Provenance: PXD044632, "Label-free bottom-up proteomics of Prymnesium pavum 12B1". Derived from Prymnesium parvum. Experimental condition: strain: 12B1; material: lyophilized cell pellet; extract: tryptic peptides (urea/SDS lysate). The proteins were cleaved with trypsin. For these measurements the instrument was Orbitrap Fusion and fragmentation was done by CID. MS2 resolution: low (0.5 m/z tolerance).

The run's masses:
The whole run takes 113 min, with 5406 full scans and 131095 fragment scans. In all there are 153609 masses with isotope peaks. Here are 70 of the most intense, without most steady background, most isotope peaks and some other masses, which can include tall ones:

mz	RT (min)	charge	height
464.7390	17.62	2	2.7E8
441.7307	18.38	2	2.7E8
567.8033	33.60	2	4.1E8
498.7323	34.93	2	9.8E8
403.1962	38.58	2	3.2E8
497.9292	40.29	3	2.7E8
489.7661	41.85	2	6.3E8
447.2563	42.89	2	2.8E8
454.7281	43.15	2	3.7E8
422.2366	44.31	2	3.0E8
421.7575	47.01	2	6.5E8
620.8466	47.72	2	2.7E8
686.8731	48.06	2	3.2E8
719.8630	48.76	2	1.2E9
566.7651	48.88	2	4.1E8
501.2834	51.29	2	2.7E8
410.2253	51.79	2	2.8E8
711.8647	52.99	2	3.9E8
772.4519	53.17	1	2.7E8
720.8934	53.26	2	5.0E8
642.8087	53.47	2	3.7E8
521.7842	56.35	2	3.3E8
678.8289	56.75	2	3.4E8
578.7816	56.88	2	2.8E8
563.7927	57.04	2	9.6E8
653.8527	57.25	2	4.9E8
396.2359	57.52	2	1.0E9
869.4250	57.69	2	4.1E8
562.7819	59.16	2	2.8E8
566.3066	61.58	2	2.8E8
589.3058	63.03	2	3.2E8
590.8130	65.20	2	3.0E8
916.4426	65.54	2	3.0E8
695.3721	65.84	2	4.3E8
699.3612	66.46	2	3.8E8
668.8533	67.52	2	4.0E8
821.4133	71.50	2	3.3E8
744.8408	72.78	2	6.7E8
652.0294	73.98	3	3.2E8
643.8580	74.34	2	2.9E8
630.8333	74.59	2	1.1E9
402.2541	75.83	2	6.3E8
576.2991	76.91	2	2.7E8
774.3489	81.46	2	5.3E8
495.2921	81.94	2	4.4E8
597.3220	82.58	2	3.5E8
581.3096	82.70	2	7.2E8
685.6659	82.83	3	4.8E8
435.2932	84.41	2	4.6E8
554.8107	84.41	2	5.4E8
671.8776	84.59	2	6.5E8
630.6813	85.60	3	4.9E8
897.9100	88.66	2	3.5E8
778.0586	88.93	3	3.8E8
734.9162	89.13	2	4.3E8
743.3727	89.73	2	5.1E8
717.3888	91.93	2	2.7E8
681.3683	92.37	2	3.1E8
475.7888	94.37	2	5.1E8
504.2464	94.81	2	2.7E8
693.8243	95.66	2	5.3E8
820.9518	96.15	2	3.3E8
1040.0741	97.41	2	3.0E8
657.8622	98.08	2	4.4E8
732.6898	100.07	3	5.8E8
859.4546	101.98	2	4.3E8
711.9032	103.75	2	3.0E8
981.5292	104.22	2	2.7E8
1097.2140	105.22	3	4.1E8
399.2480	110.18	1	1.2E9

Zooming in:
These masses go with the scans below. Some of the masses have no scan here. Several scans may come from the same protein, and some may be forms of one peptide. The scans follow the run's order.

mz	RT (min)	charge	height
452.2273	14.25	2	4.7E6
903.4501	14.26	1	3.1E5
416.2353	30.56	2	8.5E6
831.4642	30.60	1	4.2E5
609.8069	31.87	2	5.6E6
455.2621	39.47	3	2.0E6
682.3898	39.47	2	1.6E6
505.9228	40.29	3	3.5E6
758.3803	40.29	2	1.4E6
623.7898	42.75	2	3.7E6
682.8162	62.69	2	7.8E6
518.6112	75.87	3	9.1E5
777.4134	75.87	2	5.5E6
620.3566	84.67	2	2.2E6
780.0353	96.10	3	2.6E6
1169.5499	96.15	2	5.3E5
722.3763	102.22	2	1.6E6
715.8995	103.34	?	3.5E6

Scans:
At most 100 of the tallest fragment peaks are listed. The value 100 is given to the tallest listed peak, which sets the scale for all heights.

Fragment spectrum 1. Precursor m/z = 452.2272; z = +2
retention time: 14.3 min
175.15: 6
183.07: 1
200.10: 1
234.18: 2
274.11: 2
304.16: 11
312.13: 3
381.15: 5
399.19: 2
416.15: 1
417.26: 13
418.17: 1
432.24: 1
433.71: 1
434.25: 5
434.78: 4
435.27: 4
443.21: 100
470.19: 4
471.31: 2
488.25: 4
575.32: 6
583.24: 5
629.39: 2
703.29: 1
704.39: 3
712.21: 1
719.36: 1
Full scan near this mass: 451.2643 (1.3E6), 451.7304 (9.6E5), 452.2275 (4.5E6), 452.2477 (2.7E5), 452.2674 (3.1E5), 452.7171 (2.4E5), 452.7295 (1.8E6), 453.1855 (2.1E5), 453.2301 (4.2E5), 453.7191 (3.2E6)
Peak labels: y(1) +R = 175.15; y(2) +E = 304.16; y(3) +I = 417.26; y(4) +A = 488.25; y(5) +S = 575.32; y(6) +E = 704.39; b(4) = 416.15; b(3)-NH3 = 312.13; b(6)-NH3 = 583.24; parent-H2O 2+ = 443.21; y(3) iso1 = 418.17
Proposed peptide: QAESAIER (99%)

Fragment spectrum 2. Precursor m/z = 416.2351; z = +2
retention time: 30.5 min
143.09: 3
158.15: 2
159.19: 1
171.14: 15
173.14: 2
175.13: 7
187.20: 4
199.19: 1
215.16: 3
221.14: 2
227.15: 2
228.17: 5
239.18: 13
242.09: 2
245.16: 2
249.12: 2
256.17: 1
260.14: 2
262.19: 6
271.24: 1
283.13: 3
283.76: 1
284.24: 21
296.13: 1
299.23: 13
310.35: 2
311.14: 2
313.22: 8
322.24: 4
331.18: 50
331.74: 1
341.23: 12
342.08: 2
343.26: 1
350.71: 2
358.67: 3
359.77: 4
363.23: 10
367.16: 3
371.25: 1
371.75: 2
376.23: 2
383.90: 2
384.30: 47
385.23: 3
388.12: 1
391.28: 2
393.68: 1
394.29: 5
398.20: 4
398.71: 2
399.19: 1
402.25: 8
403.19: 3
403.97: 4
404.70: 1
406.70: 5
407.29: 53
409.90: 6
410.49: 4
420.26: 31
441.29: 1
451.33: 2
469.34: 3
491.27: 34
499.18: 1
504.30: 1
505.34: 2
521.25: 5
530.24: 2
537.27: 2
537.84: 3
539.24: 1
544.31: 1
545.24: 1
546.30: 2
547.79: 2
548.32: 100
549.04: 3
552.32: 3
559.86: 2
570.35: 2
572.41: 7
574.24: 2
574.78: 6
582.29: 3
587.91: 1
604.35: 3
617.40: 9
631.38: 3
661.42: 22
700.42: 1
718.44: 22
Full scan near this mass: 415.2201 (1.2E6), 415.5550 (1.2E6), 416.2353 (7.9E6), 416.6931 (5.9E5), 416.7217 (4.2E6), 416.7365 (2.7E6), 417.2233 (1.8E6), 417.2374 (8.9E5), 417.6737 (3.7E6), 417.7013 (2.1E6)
Peak labels: y(1) +R = 175.13; y(2) +S = 262.19; y(3) +T = 363.23; y(4) +G = 420.26; y(5) +A = 491.27; y(6) +G = 548.32; y(7) +L = 661.42; y(7) 2+ = 331.18; y(8) +G = 718.44; b(2) +LG = 171.14; b(3) +L = 284.24; b(4) +G = 341.23; b(6) +AG = 469.34; y(4)-H2O = 402.25; y(6)-H2O = 530.24; b(5)-H2O = 394.29; b(6)-H2O = 451.33; b(7)-H2O = 552.32; a(2) = 143.09; a(4) = 313.22; parent-H2O 2+ = 407.29
Proposed peptide: LGLGAGTSR (99%)

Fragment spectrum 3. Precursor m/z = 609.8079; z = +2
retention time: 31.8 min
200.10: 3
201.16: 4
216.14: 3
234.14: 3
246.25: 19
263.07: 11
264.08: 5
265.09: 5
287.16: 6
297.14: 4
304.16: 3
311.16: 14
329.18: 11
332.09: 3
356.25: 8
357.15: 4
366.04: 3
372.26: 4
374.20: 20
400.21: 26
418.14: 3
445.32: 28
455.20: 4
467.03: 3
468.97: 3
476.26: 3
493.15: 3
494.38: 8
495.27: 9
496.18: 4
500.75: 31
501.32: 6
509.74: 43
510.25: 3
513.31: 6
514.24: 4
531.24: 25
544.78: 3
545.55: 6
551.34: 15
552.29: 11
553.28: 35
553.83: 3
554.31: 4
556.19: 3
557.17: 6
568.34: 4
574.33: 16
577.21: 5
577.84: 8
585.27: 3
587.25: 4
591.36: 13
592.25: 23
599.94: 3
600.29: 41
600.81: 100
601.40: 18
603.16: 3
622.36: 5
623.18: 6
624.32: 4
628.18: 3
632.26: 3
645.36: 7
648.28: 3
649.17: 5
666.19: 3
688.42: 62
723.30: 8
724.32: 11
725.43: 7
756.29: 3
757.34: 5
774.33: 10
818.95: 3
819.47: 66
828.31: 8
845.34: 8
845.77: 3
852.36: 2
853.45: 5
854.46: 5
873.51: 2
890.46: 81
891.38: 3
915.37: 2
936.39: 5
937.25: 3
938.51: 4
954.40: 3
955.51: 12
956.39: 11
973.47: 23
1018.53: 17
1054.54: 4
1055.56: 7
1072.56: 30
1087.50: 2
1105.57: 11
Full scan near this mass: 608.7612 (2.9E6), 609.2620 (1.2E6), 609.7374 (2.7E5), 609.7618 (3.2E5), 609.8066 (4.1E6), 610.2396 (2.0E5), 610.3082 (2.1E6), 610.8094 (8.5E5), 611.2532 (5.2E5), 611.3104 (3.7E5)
Peak labels: y(2) +VK = 246.25; y(3) +Q = 374.20; y(4) +A = 445.32; y(5) +E = 574.33; y(6) +N = 688.42; y(7) +M = 819.47; y(8) +A = 890.46; y(9) +Q = 1018.53; y(9) 2+ = 509.74; y(10) +S = 1105.57; y(10) 2+ = 553.28; b(2) +IS = 201.16; b(3) +Q = 329.18; b(4) +A = 400.21; b(5) +M = 531.24; b(6) +N = 645.36; b(7) +E = 774.33; b(8) +A = 845.34; b(9) +Q = 973.47; b(10) +V = 1072.56; y(3)-H2O = 356.25; y(9)-H2O 2+ = 500.75; y(10)-H2O = 1087.50; b(3)-H2O = 311.16; b(5)-H2O = 513.31; b(7)-H2O = 756.29; b(7)-NH3 = 757.34; b(8)-NH3 = 828.31; b(9)-H2O = 955.51; b(10)-H2O = 1054.54; b(10)-NH3 = 1055.56; a(4) = 372.26; parent-H2O 2+ = 600.81; y(8) iso1 = 891.38
Proposed peptide: ISQAMNEAQVK (99%)

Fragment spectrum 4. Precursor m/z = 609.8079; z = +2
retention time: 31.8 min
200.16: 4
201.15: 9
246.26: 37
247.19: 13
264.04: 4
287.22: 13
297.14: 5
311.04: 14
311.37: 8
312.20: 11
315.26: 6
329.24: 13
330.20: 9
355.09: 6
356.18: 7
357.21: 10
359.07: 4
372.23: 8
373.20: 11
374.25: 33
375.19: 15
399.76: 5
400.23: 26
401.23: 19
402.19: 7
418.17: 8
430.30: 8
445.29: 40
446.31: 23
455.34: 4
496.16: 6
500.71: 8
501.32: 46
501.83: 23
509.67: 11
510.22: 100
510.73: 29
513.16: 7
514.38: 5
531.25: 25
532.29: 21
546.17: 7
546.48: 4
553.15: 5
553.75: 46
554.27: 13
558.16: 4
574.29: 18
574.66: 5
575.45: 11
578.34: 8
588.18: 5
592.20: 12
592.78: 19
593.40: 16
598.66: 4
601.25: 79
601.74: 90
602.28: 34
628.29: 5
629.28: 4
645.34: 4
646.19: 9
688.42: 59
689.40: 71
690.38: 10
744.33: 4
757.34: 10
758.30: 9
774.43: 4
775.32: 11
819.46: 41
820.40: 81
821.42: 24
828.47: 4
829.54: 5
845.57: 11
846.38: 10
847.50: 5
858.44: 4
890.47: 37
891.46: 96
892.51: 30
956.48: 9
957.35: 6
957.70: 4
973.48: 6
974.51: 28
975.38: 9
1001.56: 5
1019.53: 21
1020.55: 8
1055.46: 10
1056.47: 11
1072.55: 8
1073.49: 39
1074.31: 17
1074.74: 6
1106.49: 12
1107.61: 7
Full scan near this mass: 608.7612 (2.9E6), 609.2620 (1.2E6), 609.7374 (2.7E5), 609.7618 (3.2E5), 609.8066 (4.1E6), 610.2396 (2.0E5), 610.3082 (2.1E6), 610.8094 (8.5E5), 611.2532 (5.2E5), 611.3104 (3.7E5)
The same precursor as scan 3 and at about the same time. The peaks in common include scan 3's y(3), y(4), y(5), y(6), y(7), y(8), y(9) 2+ and y(10) 2+.
Peak labels: y(2) +VK = 246.26; y(3) +Q = 374.25; y(4) +A = 445.29; y(5) +E = 574.29; y(6) +N = 688.42; y(7) +M = 819.46; y(8) +A = 890.47; y(9) 2+ +Q = 510.22; y(10) 2+ +S = 553.75; b(2) +IS = 201.15; b(3) +Q = 329.24; b(4) +A = 400.23; b(5) +M = 531.25; b(6) +N = 645.34; b(7) +E = 774.43; b(9) +AQ = 973.48; b(10) +V = 1072.55; y(3)-H2O = 356.18; y(3)-NH3 = 357.21; y(9)-NH3 = 1001.56; b(6)-NH3 = 628.29; b(7)-NH3 = 757.34; b(8)-NH3 = 828.47; b(9)-NH3 = 956.48; b(10)-NH3 = 1055.46; a(4) = 372.23; parent-H2O 2+ = 601.25; b(9)-NH3 iso1 = 957.35
Proposed peptide: ISQAMNEAQVK (99%)

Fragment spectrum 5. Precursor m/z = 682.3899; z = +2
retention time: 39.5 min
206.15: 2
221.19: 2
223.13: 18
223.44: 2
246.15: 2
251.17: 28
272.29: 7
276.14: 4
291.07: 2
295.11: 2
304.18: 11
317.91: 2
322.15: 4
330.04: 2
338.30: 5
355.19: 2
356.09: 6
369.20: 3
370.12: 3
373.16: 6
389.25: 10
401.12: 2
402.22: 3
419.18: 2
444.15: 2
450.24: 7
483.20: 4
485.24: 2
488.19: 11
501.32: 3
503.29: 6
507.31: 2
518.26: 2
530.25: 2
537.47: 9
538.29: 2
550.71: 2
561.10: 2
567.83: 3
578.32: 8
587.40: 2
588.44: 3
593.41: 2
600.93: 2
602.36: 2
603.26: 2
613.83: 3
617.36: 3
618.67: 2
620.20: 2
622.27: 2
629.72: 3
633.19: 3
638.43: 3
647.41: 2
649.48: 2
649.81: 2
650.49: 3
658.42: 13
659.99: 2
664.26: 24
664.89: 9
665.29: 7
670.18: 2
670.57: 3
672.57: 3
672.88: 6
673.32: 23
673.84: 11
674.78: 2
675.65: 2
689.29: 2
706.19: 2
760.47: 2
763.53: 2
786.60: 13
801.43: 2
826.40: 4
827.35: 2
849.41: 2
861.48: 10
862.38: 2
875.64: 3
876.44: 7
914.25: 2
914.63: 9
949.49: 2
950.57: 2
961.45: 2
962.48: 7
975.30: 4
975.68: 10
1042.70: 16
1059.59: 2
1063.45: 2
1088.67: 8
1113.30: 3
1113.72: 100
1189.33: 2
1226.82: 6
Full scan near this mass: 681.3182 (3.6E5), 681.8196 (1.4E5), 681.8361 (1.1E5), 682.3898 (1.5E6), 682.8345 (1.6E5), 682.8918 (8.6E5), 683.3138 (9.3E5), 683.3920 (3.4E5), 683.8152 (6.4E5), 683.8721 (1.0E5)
Peak labels: y(2) +TR = 276.14; y(3) +I = 389.25; y(6) +GLV = 658.42; y(7) +Q = 786.60; y(8) +Q = 914.63; y(9) +Q = 1042.70; y(10) +A = 1113.72; y(11) +I = 1226.82; b(2) +HI = 251.17; b(3) +A = 322.15; b(4) +Q = 450.24; b(5) +Q = 578.32; b(7) +QG = 763.53; b(8) +L = 876.44; b(9) +V = 975.68; b(10) +I = 1088.67; b(3)-H2O = 304.18; b(6)-NH3 = 689.29; a(2) = 223.13; y(4) or b(9) 2+ = 488.19; parent-H2O 2+ = 673.32
Proposed peptide: HIAQQQGLVITR (99%)

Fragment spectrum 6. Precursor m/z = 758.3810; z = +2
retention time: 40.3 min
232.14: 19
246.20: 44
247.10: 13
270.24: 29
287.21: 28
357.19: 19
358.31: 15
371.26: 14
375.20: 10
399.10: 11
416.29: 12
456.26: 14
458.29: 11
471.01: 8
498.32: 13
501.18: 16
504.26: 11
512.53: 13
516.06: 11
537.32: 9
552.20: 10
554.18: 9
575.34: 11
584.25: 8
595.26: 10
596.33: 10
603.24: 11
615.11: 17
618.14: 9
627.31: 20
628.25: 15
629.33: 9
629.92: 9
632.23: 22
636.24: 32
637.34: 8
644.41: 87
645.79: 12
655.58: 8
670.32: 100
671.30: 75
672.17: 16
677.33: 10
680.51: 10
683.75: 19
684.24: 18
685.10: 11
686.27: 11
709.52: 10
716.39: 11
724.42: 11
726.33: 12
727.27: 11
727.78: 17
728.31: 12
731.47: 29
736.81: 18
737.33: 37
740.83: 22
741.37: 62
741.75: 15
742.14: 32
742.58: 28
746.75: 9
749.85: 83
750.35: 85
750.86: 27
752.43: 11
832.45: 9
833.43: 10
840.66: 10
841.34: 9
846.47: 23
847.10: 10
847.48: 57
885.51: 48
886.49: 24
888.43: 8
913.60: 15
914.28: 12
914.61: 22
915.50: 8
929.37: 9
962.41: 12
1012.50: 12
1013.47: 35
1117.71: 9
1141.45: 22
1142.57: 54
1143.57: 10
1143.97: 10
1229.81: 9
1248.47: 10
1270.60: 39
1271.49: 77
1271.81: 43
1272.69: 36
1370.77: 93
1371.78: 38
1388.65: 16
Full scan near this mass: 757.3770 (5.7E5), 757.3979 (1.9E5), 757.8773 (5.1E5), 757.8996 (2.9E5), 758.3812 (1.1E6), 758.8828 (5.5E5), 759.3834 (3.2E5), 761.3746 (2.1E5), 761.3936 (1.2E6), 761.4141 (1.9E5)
Peak labels: y(2) +VK = 246.20; y(3) +E = 375.20; y(4) +E = 504.26; y(5) +V = 603.24; y(7) +NE = 846.47; y(10) +GVD = 1117.71; b(2) +LR = 270.24; b(3) +E = 399.10; b(4) +G = 456.26; b(6) +VD = 670.32; b(8) +NE = 913.60; b(9) +V = 1012.50; b(10) +E = 1141.45; b(11) +E = 1270.60; y(3)-H2O = 357.19; b(5)-H2O = 537.32; a(3) = 371.26; parent-NH3 2+ = 750.35
Proposed peptide: LREGVDNEVEEVK (99%)

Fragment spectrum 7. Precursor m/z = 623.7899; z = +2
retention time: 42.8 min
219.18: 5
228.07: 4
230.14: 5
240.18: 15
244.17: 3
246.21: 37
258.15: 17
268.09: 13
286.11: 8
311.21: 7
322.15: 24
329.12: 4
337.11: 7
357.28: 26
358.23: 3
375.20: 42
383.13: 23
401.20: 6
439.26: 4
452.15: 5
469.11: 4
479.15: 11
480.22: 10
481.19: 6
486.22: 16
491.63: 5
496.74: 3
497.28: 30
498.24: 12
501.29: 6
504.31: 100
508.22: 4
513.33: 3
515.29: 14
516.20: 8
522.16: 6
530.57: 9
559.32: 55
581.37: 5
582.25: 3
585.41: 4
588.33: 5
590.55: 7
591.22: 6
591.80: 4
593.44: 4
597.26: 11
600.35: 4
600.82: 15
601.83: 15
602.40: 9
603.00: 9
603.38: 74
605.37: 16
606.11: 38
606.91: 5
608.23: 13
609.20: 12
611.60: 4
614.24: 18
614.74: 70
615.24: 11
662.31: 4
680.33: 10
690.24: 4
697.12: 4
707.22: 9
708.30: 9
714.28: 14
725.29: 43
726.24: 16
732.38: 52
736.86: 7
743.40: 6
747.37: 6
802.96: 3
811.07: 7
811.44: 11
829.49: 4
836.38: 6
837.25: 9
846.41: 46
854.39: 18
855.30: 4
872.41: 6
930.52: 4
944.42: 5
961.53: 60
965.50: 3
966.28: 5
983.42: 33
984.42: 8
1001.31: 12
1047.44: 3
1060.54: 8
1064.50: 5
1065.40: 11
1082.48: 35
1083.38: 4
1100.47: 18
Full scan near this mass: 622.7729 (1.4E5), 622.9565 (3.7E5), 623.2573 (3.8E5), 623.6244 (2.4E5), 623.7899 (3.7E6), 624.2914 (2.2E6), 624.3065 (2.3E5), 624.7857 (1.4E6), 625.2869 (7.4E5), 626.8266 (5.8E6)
Against scan 6, this peptide measures about 269.18 Da lighter. Recurring here: scan 6's y(2), y(3), y(4), y(5) and y(7). Shifted by that mass: that scan's b(6) to 401.20 (b(4) here), b(9) to 743.40 (b(7) here), b(10) to 872.41 (b(8) here), b(11) to 1001.31 (b(9) here).
Peak labels: y(2) +VK = 246.21; y(3) +E = 375.20; y(4) +E = 504.31; y(5) +V = 603.38; y(6) +E = 732.38; y(7) +N = 846.41; y(8) +D = 961.53; y(9) +V = 1060.54; y(10) 2+ +G = 559.32; b(3) +EGV = 286.11; b(4) +D = 401.20; b(5) +N = 515.29; b(7) +EV = 743.40; b(8) +E = 872.41; b(9) +E = 1001.31; b(10) +V = 1100.47; y(5)-H2O = 585.41; y(7)-NH3 = 829.49; y(8)-NH3 = 944.42; b(3)-H2O = 268.09; b(4)-H2O = 383.13; b(5)-H2O = 497.28; b(7)-H2O = 725.29; b(8)-H2O = 854.39; b(9)-H2O = 983.42; b(10)-H2O = 1082.48; a(3) = 258.15; parent-H2O 2+ = 614.74; b(7)-H2O iso1 = 726.24
Proposed peptide: EGVDNEVEEVK (99%)

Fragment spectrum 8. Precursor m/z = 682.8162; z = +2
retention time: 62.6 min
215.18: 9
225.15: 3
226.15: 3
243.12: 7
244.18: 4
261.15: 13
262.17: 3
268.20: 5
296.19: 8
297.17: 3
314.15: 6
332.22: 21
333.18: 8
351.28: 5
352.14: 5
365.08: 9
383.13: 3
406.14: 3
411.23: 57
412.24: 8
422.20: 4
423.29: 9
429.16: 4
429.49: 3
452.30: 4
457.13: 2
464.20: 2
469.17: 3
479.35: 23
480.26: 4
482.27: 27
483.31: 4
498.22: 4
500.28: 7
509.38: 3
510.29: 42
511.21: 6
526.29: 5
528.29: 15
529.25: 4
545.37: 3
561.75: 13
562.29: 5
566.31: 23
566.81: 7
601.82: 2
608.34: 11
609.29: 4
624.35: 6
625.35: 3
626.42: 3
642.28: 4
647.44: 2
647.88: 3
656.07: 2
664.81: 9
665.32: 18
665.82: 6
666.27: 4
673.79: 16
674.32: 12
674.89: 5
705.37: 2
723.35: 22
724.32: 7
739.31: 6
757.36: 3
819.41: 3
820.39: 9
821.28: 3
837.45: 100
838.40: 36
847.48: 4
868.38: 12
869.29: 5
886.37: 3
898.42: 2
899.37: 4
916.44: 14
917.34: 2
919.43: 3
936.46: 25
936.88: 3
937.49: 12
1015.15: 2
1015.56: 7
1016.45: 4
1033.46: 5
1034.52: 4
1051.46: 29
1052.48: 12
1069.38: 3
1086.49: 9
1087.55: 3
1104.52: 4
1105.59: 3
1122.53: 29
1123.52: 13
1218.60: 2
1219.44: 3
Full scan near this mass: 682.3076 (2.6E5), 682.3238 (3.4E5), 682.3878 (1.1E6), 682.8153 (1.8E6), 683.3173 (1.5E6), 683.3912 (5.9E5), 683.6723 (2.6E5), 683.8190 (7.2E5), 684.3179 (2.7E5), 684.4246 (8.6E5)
Peak labels: y(2) +NK = 261.15; y(3) +A = 332.22; y(4) +F = 479.35; y(5) +E = 608.34; y(6) +D = 723.35; y(7) +N = 837.45; y(8) +V = 936.46; y(9) +D = 1051.46; y(10) +A = 1122.53; y(10) 2+ = 561.75; b(3) +ELA = 314.15; b(4) +D = 429.16; b(5) +V = 528.29; b(6) +N = 642.28; b(7) +D = 757.36; b(8) +E = 886.37; y(6)-H2O = 705.37; y(7)-H2O = 819.41; y(7)-NH3 = 820.39; y(8)-NH3 = 919.43; b(2)-H2O = 225.15; b(3)-H2O = 296.19; b(4)-H2O = 411.23; b(5)-H2O = 510.29; b(6)-H2O = 624.35; b(7)-H2O = 739.31; b(8)-H2O = 868.38; b(10)-H2O = 1086.49; a(2) = 215.18; a(5) = 500.28; parent-H2O 2+ = 673.79; b(4)-H2O iso1 = 412.24; y(4) iso1 = 480.26; b(5)-H2O iso1 = 511.21; b(5) iso1 = 529.25; y(5) iso1 = 609.29; y(6) iso1 = 724.32; y(7)-NH3 iso1 = 821.28; y(7) iso1 = 838.40; y(9) iso1 = 1052.48; y(10) iso1 = 1123.52
Proposed peptide: ELADVNDEFANK (99%)

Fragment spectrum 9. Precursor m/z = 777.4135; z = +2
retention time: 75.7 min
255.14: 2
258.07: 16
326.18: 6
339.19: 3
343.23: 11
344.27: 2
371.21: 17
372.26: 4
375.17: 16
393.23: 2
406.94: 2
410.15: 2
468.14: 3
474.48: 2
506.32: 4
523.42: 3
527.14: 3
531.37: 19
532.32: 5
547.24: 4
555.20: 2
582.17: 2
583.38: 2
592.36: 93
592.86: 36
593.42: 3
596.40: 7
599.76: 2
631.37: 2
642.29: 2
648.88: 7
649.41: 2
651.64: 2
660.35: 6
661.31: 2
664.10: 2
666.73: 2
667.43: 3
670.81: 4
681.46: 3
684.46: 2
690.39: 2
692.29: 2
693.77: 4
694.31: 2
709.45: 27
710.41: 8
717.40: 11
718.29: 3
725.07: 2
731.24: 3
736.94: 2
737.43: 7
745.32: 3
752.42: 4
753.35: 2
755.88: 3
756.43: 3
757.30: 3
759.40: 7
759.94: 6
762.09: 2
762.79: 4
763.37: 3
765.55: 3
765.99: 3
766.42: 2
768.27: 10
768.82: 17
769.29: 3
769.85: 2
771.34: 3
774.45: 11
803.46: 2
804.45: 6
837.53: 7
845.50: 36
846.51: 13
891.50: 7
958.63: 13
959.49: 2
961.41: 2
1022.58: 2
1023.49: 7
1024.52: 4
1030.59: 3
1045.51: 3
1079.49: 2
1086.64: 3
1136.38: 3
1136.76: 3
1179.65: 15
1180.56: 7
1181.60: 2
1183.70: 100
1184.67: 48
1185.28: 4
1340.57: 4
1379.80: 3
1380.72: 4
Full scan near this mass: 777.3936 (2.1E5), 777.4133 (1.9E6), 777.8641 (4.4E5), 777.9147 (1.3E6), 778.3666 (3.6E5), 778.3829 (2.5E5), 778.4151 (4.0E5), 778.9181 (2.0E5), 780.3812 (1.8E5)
Peak labels: y(3) +TVR = 375.17; y(4) +V = 474.48; y(5) +G = 531.37; y(6) +E = 660.35; y(7) +G = 717.40; y(8) +G = 774.45; y(9) +A = 845.50; y(10) +I = 958.63; y(11) +Q = 1086.64; y(12) +P = 1183.70; y(12) 2+ = 592.36; b(3) +GEA = 258.07; b(4) +L = 371.21; b(6) +PQ = 596.40; b(7) +I = 709.45; b(9) +AG = 837.53; b(11) +GE = 1023.49; b(13) +GV = 1179.65; b(15) +TV = 1379.80; y(8)-H2O = 756.43; b(8)-NH3 = 763.37; a(4) = 343.23; a(7) = 681.46; a(8) = 752.42; parent-H2O 2+ = 768.27; b(4) iso1 = 372.26; y(5) iso1 = 532.32; y(6) iso1 = 661.31; b(7) iso1 = 710.41; y(7) iso1 = 718.29; y(9) iso1 = 846.51; y(10) iso1 = 959.49; b(11) iso1 = 1024.52; b(13) iso1 = 1180.56; y(12) iso1 = 1184.67
Proposed peptide: GEALPQIAGGEGVTVR (99%)

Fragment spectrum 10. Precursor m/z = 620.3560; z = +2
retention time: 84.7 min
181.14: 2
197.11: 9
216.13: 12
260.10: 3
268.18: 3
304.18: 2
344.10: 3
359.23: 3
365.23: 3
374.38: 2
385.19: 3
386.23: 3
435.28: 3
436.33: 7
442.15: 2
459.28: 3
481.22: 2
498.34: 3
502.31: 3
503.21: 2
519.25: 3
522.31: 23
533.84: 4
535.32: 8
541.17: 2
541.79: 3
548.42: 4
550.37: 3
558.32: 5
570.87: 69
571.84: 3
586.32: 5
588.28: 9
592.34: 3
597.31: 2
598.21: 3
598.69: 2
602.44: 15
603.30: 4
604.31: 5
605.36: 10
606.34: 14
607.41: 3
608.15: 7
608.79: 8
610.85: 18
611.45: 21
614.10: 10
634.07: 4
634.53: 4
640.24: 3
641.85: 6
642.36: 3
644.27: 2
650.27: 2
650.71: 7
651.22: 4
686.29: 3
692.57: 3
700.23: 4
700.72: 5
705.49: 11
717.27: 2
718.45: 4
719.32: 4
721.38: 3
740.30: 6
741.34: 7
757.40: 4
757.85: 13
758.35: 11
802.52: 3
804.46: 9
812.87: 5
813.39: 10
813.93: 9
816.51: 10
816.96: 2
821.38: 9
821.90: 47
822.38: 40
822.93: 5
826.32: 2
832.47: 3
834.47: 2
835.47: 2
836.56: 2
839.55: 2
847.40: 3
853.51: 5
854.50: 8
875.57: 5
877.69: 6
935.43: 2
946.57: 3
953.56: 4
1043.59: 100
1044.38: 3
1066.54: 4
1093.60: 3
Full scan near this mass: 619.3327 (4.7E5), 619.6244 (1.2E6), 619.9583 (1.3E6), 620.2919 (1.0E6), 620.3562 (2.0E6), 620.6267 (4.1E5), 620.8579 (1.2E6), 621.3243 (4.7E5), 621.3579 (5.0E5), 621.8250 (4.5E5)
Peak labels: y(5) = 519.25; y(6) +S = 606.34; y(7) +V = 705.49; y(8) +V = 804.46; y(9) +A = 875.57; y(10) +A = 946.57; y(11) +P = 1043.59; y(11) 2+ = 522.31; y(12) 2+ +P = 570.87; b(2) +VP = 197.11; b(4) +PA = 365.23; b(5) +A = 436.33; b(6) +V = 535.32; b(8) +VS = 721.38; b(12) = 1093.60; y(2)-H2O = 260.10; y(5)-NH3 = 502.31; y(6)-H2O = 588.28; parent-H2O 2+ = 611.45; y(6) iso1 = 607.41
Proposed peptide: VPPAAVVSALGMK (98%)

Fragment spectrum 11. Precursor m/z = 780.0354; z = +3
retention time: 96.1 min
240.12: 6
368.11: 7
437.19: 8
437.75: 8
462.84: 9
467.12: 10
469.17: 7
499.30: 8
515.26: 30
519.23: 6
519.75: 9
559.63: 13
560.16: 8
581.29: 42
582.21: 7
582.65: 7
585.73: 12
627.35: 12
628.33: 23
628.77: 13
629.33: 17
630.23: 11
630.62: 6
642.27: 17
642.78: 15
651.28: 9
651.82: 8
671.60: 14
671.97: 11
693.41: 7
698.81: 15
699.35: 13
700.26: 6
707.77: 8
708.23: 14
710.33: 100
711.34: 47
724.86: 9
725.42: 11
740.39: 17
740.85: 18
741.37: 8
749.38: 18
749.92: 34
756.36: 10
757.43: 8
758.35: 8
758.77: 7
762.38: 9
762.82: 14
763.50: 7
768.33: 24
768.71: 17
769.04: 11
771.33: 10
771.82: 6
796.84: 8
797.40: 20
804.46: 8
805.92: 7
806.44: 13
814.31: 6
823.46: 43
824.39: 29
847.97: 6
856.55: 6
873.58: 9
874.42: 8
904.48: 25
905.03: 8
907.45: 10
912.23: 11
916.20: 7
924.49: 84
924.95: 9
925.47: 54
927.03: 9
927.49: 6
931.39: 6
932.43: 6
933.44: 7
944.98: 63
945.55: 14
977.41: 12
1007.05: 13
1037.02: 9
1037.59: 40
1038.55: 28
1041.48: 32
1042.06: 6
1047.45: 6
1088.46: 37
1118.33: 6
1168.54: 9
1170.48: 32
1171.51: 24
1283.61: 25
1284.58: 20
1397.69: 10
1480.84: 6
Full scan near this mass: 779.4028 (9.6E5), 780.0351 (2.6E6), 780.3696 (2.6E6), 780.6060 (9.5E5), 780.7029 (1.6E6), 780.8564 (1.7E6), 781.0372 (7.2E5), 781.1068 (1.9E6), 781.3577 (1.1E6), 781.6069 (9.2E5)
Peak labels: y(3) +YER = 467.12; y(4) +N = 581.29; y(5) +E = 710.33; y(6) +I = 823.46; y(7) +T = 924.49; y(7) 2+ = 462.84; y(8) +I = 1037.59; y(8) 2+ = 519.23; y(18) 2+ = 1041.48; b(9) = 945.55; b(12) 2+ +KDI = 651.28; b(13) 2+ +I = 707.77; y(7)-NH3 = 907.45; b(2)-H2O = 240.12; b(4)-H2O = 368.11; b(5)-H2O = 469.17; b(8)-H2O = 814.31; b(11)-H2O = 1170.48; b(12)-H2O = 1283.61; b(13)-NH3 = 1397.69; b(14)-H2O 2+ = 749.38; b(15)-H2O 2+ = 805.92; y(4) iso1 = 582.21; y(5) iso1 = 711.34; y(6) iso1 = 824.39; y(8) iso1 = 1038.55; b(11)-H2O iso1 = 1171.51; b(12)-H2O iso1 = 1284.58
Proposed peptide: EQGATDDDLKDIITIENYER (90%)

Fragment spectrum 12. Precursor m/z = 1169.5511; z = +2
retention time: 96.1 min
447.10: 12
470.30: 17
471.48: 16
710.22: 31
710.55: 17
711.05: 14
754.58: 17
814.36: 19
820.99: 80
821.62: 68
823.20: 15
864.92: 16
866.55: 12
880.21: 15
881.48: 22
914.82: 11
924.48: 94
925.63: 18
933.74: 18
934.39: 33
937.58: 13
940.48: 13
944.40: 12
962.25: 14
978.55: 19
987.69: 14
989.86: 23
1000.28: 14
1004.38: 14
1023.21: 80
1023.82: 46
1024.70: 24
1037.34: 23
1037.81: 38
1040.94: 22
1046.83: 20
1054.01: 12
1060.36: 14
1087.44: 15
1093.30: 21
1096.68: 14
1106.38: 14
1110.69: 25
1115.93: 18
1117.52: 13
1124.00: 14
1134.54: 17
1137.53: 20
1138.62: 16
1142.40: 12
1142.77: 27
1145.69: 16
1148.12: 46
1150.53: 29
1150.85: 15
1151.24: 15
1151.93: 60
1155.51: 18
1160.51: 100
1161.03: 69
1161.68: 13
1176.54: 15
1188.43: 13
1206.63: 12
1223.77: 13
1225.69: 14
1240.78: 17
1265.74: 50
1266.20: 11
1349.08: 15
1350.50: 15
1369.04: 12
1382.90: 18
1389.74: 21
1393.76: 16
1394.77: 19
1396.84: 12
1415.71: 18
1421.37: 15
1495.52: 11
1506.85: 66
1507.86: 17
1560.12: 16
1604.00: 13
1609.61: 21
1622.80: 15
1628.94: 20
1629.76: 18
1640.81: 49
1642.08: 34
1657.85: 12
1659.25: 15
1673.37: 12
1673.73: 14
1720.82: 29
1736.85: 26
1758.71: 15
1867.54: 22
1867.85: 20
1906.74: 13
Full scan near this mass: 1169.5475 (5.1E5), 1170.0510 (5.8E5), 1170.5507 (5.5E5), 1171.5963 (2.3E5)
The same neutral mass as scan 11, at another charge and at about the same time. Recurring here: scan 11's y(5), y(6), y(7) and y(8).
Peak labels: y(5) = 710.22; y(6) +I = 823.20; y(7) +T = 924.48; y(8) +I = 1037.81; y(9) +I = 1150.53; y(10) +D = 1265.74; y(11) +K = 1393.76; y(12) +L = 1506.85; y(14) +DD = 1736.85; b(11) = 1188.43; b(15) = 1628.94; b(5)-NH3 = 470.30; b(8)-H2O = 814.36; parent-H2O 2+ = 1160.51; y(7) iso1 = 925.63; y(12) iso1 = 1507.86; b(15) iso1 = 1629.76
Proposed peptide: EQGATDDDLKDIITIENYER (99%)

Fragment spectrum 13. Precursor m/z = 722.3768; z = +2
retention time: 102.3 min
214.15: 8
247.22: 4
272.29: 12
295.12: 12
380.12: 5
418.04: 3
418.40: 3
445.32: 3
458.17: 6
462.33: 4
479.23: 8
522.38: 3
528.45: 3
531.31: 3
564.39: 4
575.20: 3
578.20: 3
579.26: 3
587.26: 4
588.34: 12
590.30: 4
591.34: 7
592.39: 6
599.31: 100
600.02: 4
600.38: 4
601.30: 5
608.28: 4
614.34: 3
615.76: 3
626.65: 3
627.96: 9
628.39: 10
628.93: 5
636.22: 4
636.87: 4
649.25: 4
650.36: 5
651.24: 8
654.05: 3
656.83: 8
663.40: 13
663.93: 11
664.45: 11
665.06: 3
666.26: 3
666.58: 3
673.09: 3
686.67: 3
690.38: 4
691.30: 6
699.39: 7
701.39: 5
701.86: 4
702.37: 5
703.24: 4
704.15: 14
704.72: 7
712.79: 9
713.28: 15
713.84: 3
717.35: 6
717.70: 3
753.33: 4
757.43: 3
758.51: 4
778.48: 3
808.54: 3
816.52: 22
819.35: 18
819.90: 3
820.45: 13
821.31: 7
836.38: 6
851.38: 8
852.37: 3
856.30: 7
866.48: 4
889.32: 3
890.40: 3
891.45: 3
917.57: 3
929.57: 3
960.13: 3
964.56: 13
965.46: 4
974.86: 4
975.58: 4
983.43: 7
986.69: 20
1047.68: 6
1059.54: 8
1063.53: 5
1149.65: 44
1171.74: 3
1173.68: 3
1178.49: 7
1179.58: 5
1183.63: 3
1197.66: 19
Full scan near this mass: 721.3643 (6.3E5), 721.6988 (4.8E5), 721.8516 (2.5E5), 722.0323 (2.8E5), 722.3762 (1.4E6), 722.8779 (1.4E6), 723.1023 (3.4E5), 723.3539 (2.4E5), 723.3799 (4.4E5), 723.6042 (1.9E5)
Peak labels: y(4) = 418.40; y(5) +L = 531.31; y(6) +G = 588.34; y(7) +E = 717.35; y(8) +V = 816.52; y(9) +L = 929.57; y(10) +G = 986.69; y(11) +Y = 1149.65; b(2) +FM[Oxidation] = 295.12; b(3) +Y = 458.17; b(5) +GL = 628.39; b(7) +VE = 856.30; parent-H2O 2+ = 713.28
Proposed peptide: FM[Oxidation]YGLVEGLTGIK (99%)

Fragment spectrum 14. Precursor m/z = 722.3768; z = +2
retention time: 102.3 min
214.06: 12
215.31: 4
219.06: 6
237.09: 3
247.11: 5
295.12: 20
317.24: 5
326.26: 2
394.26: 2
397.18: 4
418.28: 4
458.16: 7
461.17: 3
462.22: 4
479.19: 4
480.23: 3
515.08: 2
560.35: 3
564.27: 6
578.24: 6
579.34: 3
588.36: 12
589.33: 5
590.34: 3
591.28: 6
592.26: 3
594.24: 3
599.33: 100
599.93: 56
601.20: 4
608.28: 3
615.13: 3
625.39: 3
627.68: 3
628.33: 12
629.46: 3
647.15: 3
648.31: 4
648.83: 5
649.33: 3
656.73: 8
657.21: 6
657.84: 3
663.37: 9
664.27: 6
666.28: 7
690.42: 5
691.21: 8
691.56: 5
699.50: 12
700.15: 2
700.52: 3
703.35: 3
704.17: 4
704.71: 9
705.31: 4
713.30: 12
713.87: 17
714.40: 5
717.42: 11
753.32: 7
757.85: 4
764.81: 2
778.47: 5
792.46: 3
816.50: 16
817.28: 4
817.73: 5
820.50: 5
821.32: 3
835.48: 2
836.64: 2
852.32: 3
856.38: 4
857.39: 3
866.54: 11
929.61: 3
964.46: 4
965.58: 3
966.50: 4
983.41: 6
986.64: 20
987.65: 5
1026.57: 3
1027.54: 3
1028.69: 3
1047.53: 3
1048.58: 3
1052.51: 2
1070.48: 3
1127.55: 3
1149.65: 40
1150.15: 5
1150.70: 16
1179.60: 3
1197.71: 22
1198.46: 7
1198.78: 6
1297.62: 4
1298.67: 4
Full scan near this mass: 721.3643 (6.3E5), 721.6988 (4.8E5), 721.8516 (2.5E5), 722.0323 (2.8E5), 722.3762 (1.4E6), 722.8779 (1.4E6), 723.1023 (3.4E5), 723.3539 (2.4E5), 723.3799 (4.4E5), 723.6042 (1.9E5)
The same precursor as scan 13 and at about the same time. Shared peaks include that scan's b(7), y(4), y(6), y(7), y(8), y(9), y(10) and y(11).
Peak labels: y(3) +GIK = 317.24; y(4) +T = 418.28; y(6) +GL = 588.36; y(7) +E = 717.42; y(8) +V = 816.50; y(9) +L = 929.61; y(10) +G = 986.64; y(11) +Y = 1149.65; b(2) +FM[Oxidation] = 295.12; b(3) +Y = 458.16; b(5) +GL = 628.33; b(7) +VE = 856.38; b(9) +GL = 1026.57; b(10) +T = 1127.55; b(12) +GI = 1297.62; parent-H2O 2+ = 713.30; y(6) iso1 = 589.33; b(5) iso1 = 629.46; b(7) iso1 = 857.39; y(10) iso1 = 987.65
Proposed peptide: FM[Oxidation]YGLVEGLTGIK (99%)

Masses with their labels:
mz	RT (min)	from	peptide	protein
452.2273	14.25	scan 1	QAESAIER	Cell division protein FtsZ (A0AB34JC20)
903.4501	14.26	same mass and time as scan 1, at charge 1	QAESAIER	Cell division protein FtsZ (A0AB34JC20)
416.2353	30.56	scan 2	LGLGAGTSR	Cell division protein FtsZ (A0AB34JC20)
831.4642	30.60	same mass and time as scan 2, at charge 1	LGLGAGTSR	Cell division protein FtsZ (A0AB34JC20)
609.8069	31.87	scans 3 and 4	ISQAMNEAQVK	peptidylprolyl isomerase (A0AB34K159)
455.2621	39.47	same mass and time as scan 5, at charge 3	HIAQQQGLVITR	peptidylprolyl isomerase (A0AB34K159)
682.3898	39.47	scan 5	HIAQQQGLVITR	peptidylprolyl isomerase (A0AB34K159)
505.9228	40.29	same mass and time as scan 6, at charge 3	LREGVDNEVEEVK	peptidylprolyl isomerase (A0AB34K159)
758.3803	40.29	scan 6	LREGVDNEVEEVK	peptidylprolyl isomerase (A0AB34K159)
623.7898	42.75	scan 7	EGVDNEVEEVK	peptidylprolyl isomerase (A0AB34K159)
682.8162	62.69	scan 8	ELADVNDEFANK	peptidylprolyl isomerase (A0AB34K159)
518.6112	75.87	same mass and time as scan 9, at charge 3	GEALPQIAGGEGVTVR	peptidylprolyl isomerase (A0AB34K159)
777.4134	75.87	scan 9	GEALPQIAGGEGVTVR	peptidylprolyl isomerase (A0AB34K159)
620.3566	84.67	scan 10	VPPAAVVSALGMK	peptidylprolyl isomerase (A0AB34K159)
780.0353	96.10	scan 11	EQGATDDDLKDIITIENYER	peptidylprolyl isomerase (A0AB34K159)
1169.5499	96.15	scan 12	EQGATDDDLKDIITIENYER	peptidylprolyl isomerase (A0AB34K159)
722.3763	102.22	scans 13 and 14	FM[Oxidation]YGLVEGLTGIK	peptidylprolyl isomerase (A0AB34K159)
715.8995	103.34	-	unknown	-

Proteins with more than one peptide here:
- Scans 1 and 2: 2 peptides of Cell division protein FtsZ (AB1Y20_002666, A0AB34JC20). These scans cover residues 98-106 and 185-192 of its 356 residues.
- Scans 3, 4, 5, 6, 7, 8, 9, 10, 11, 12, 13 and 14: 9 peptides of peptidylprolyl isomerase (AB1Y20_015325, A0AB34K159). These scans cover residues 99-111, 241-256, 262-274, 312-323, 337-349, 393-412, 416-426 and 433-444 of its 590 residues.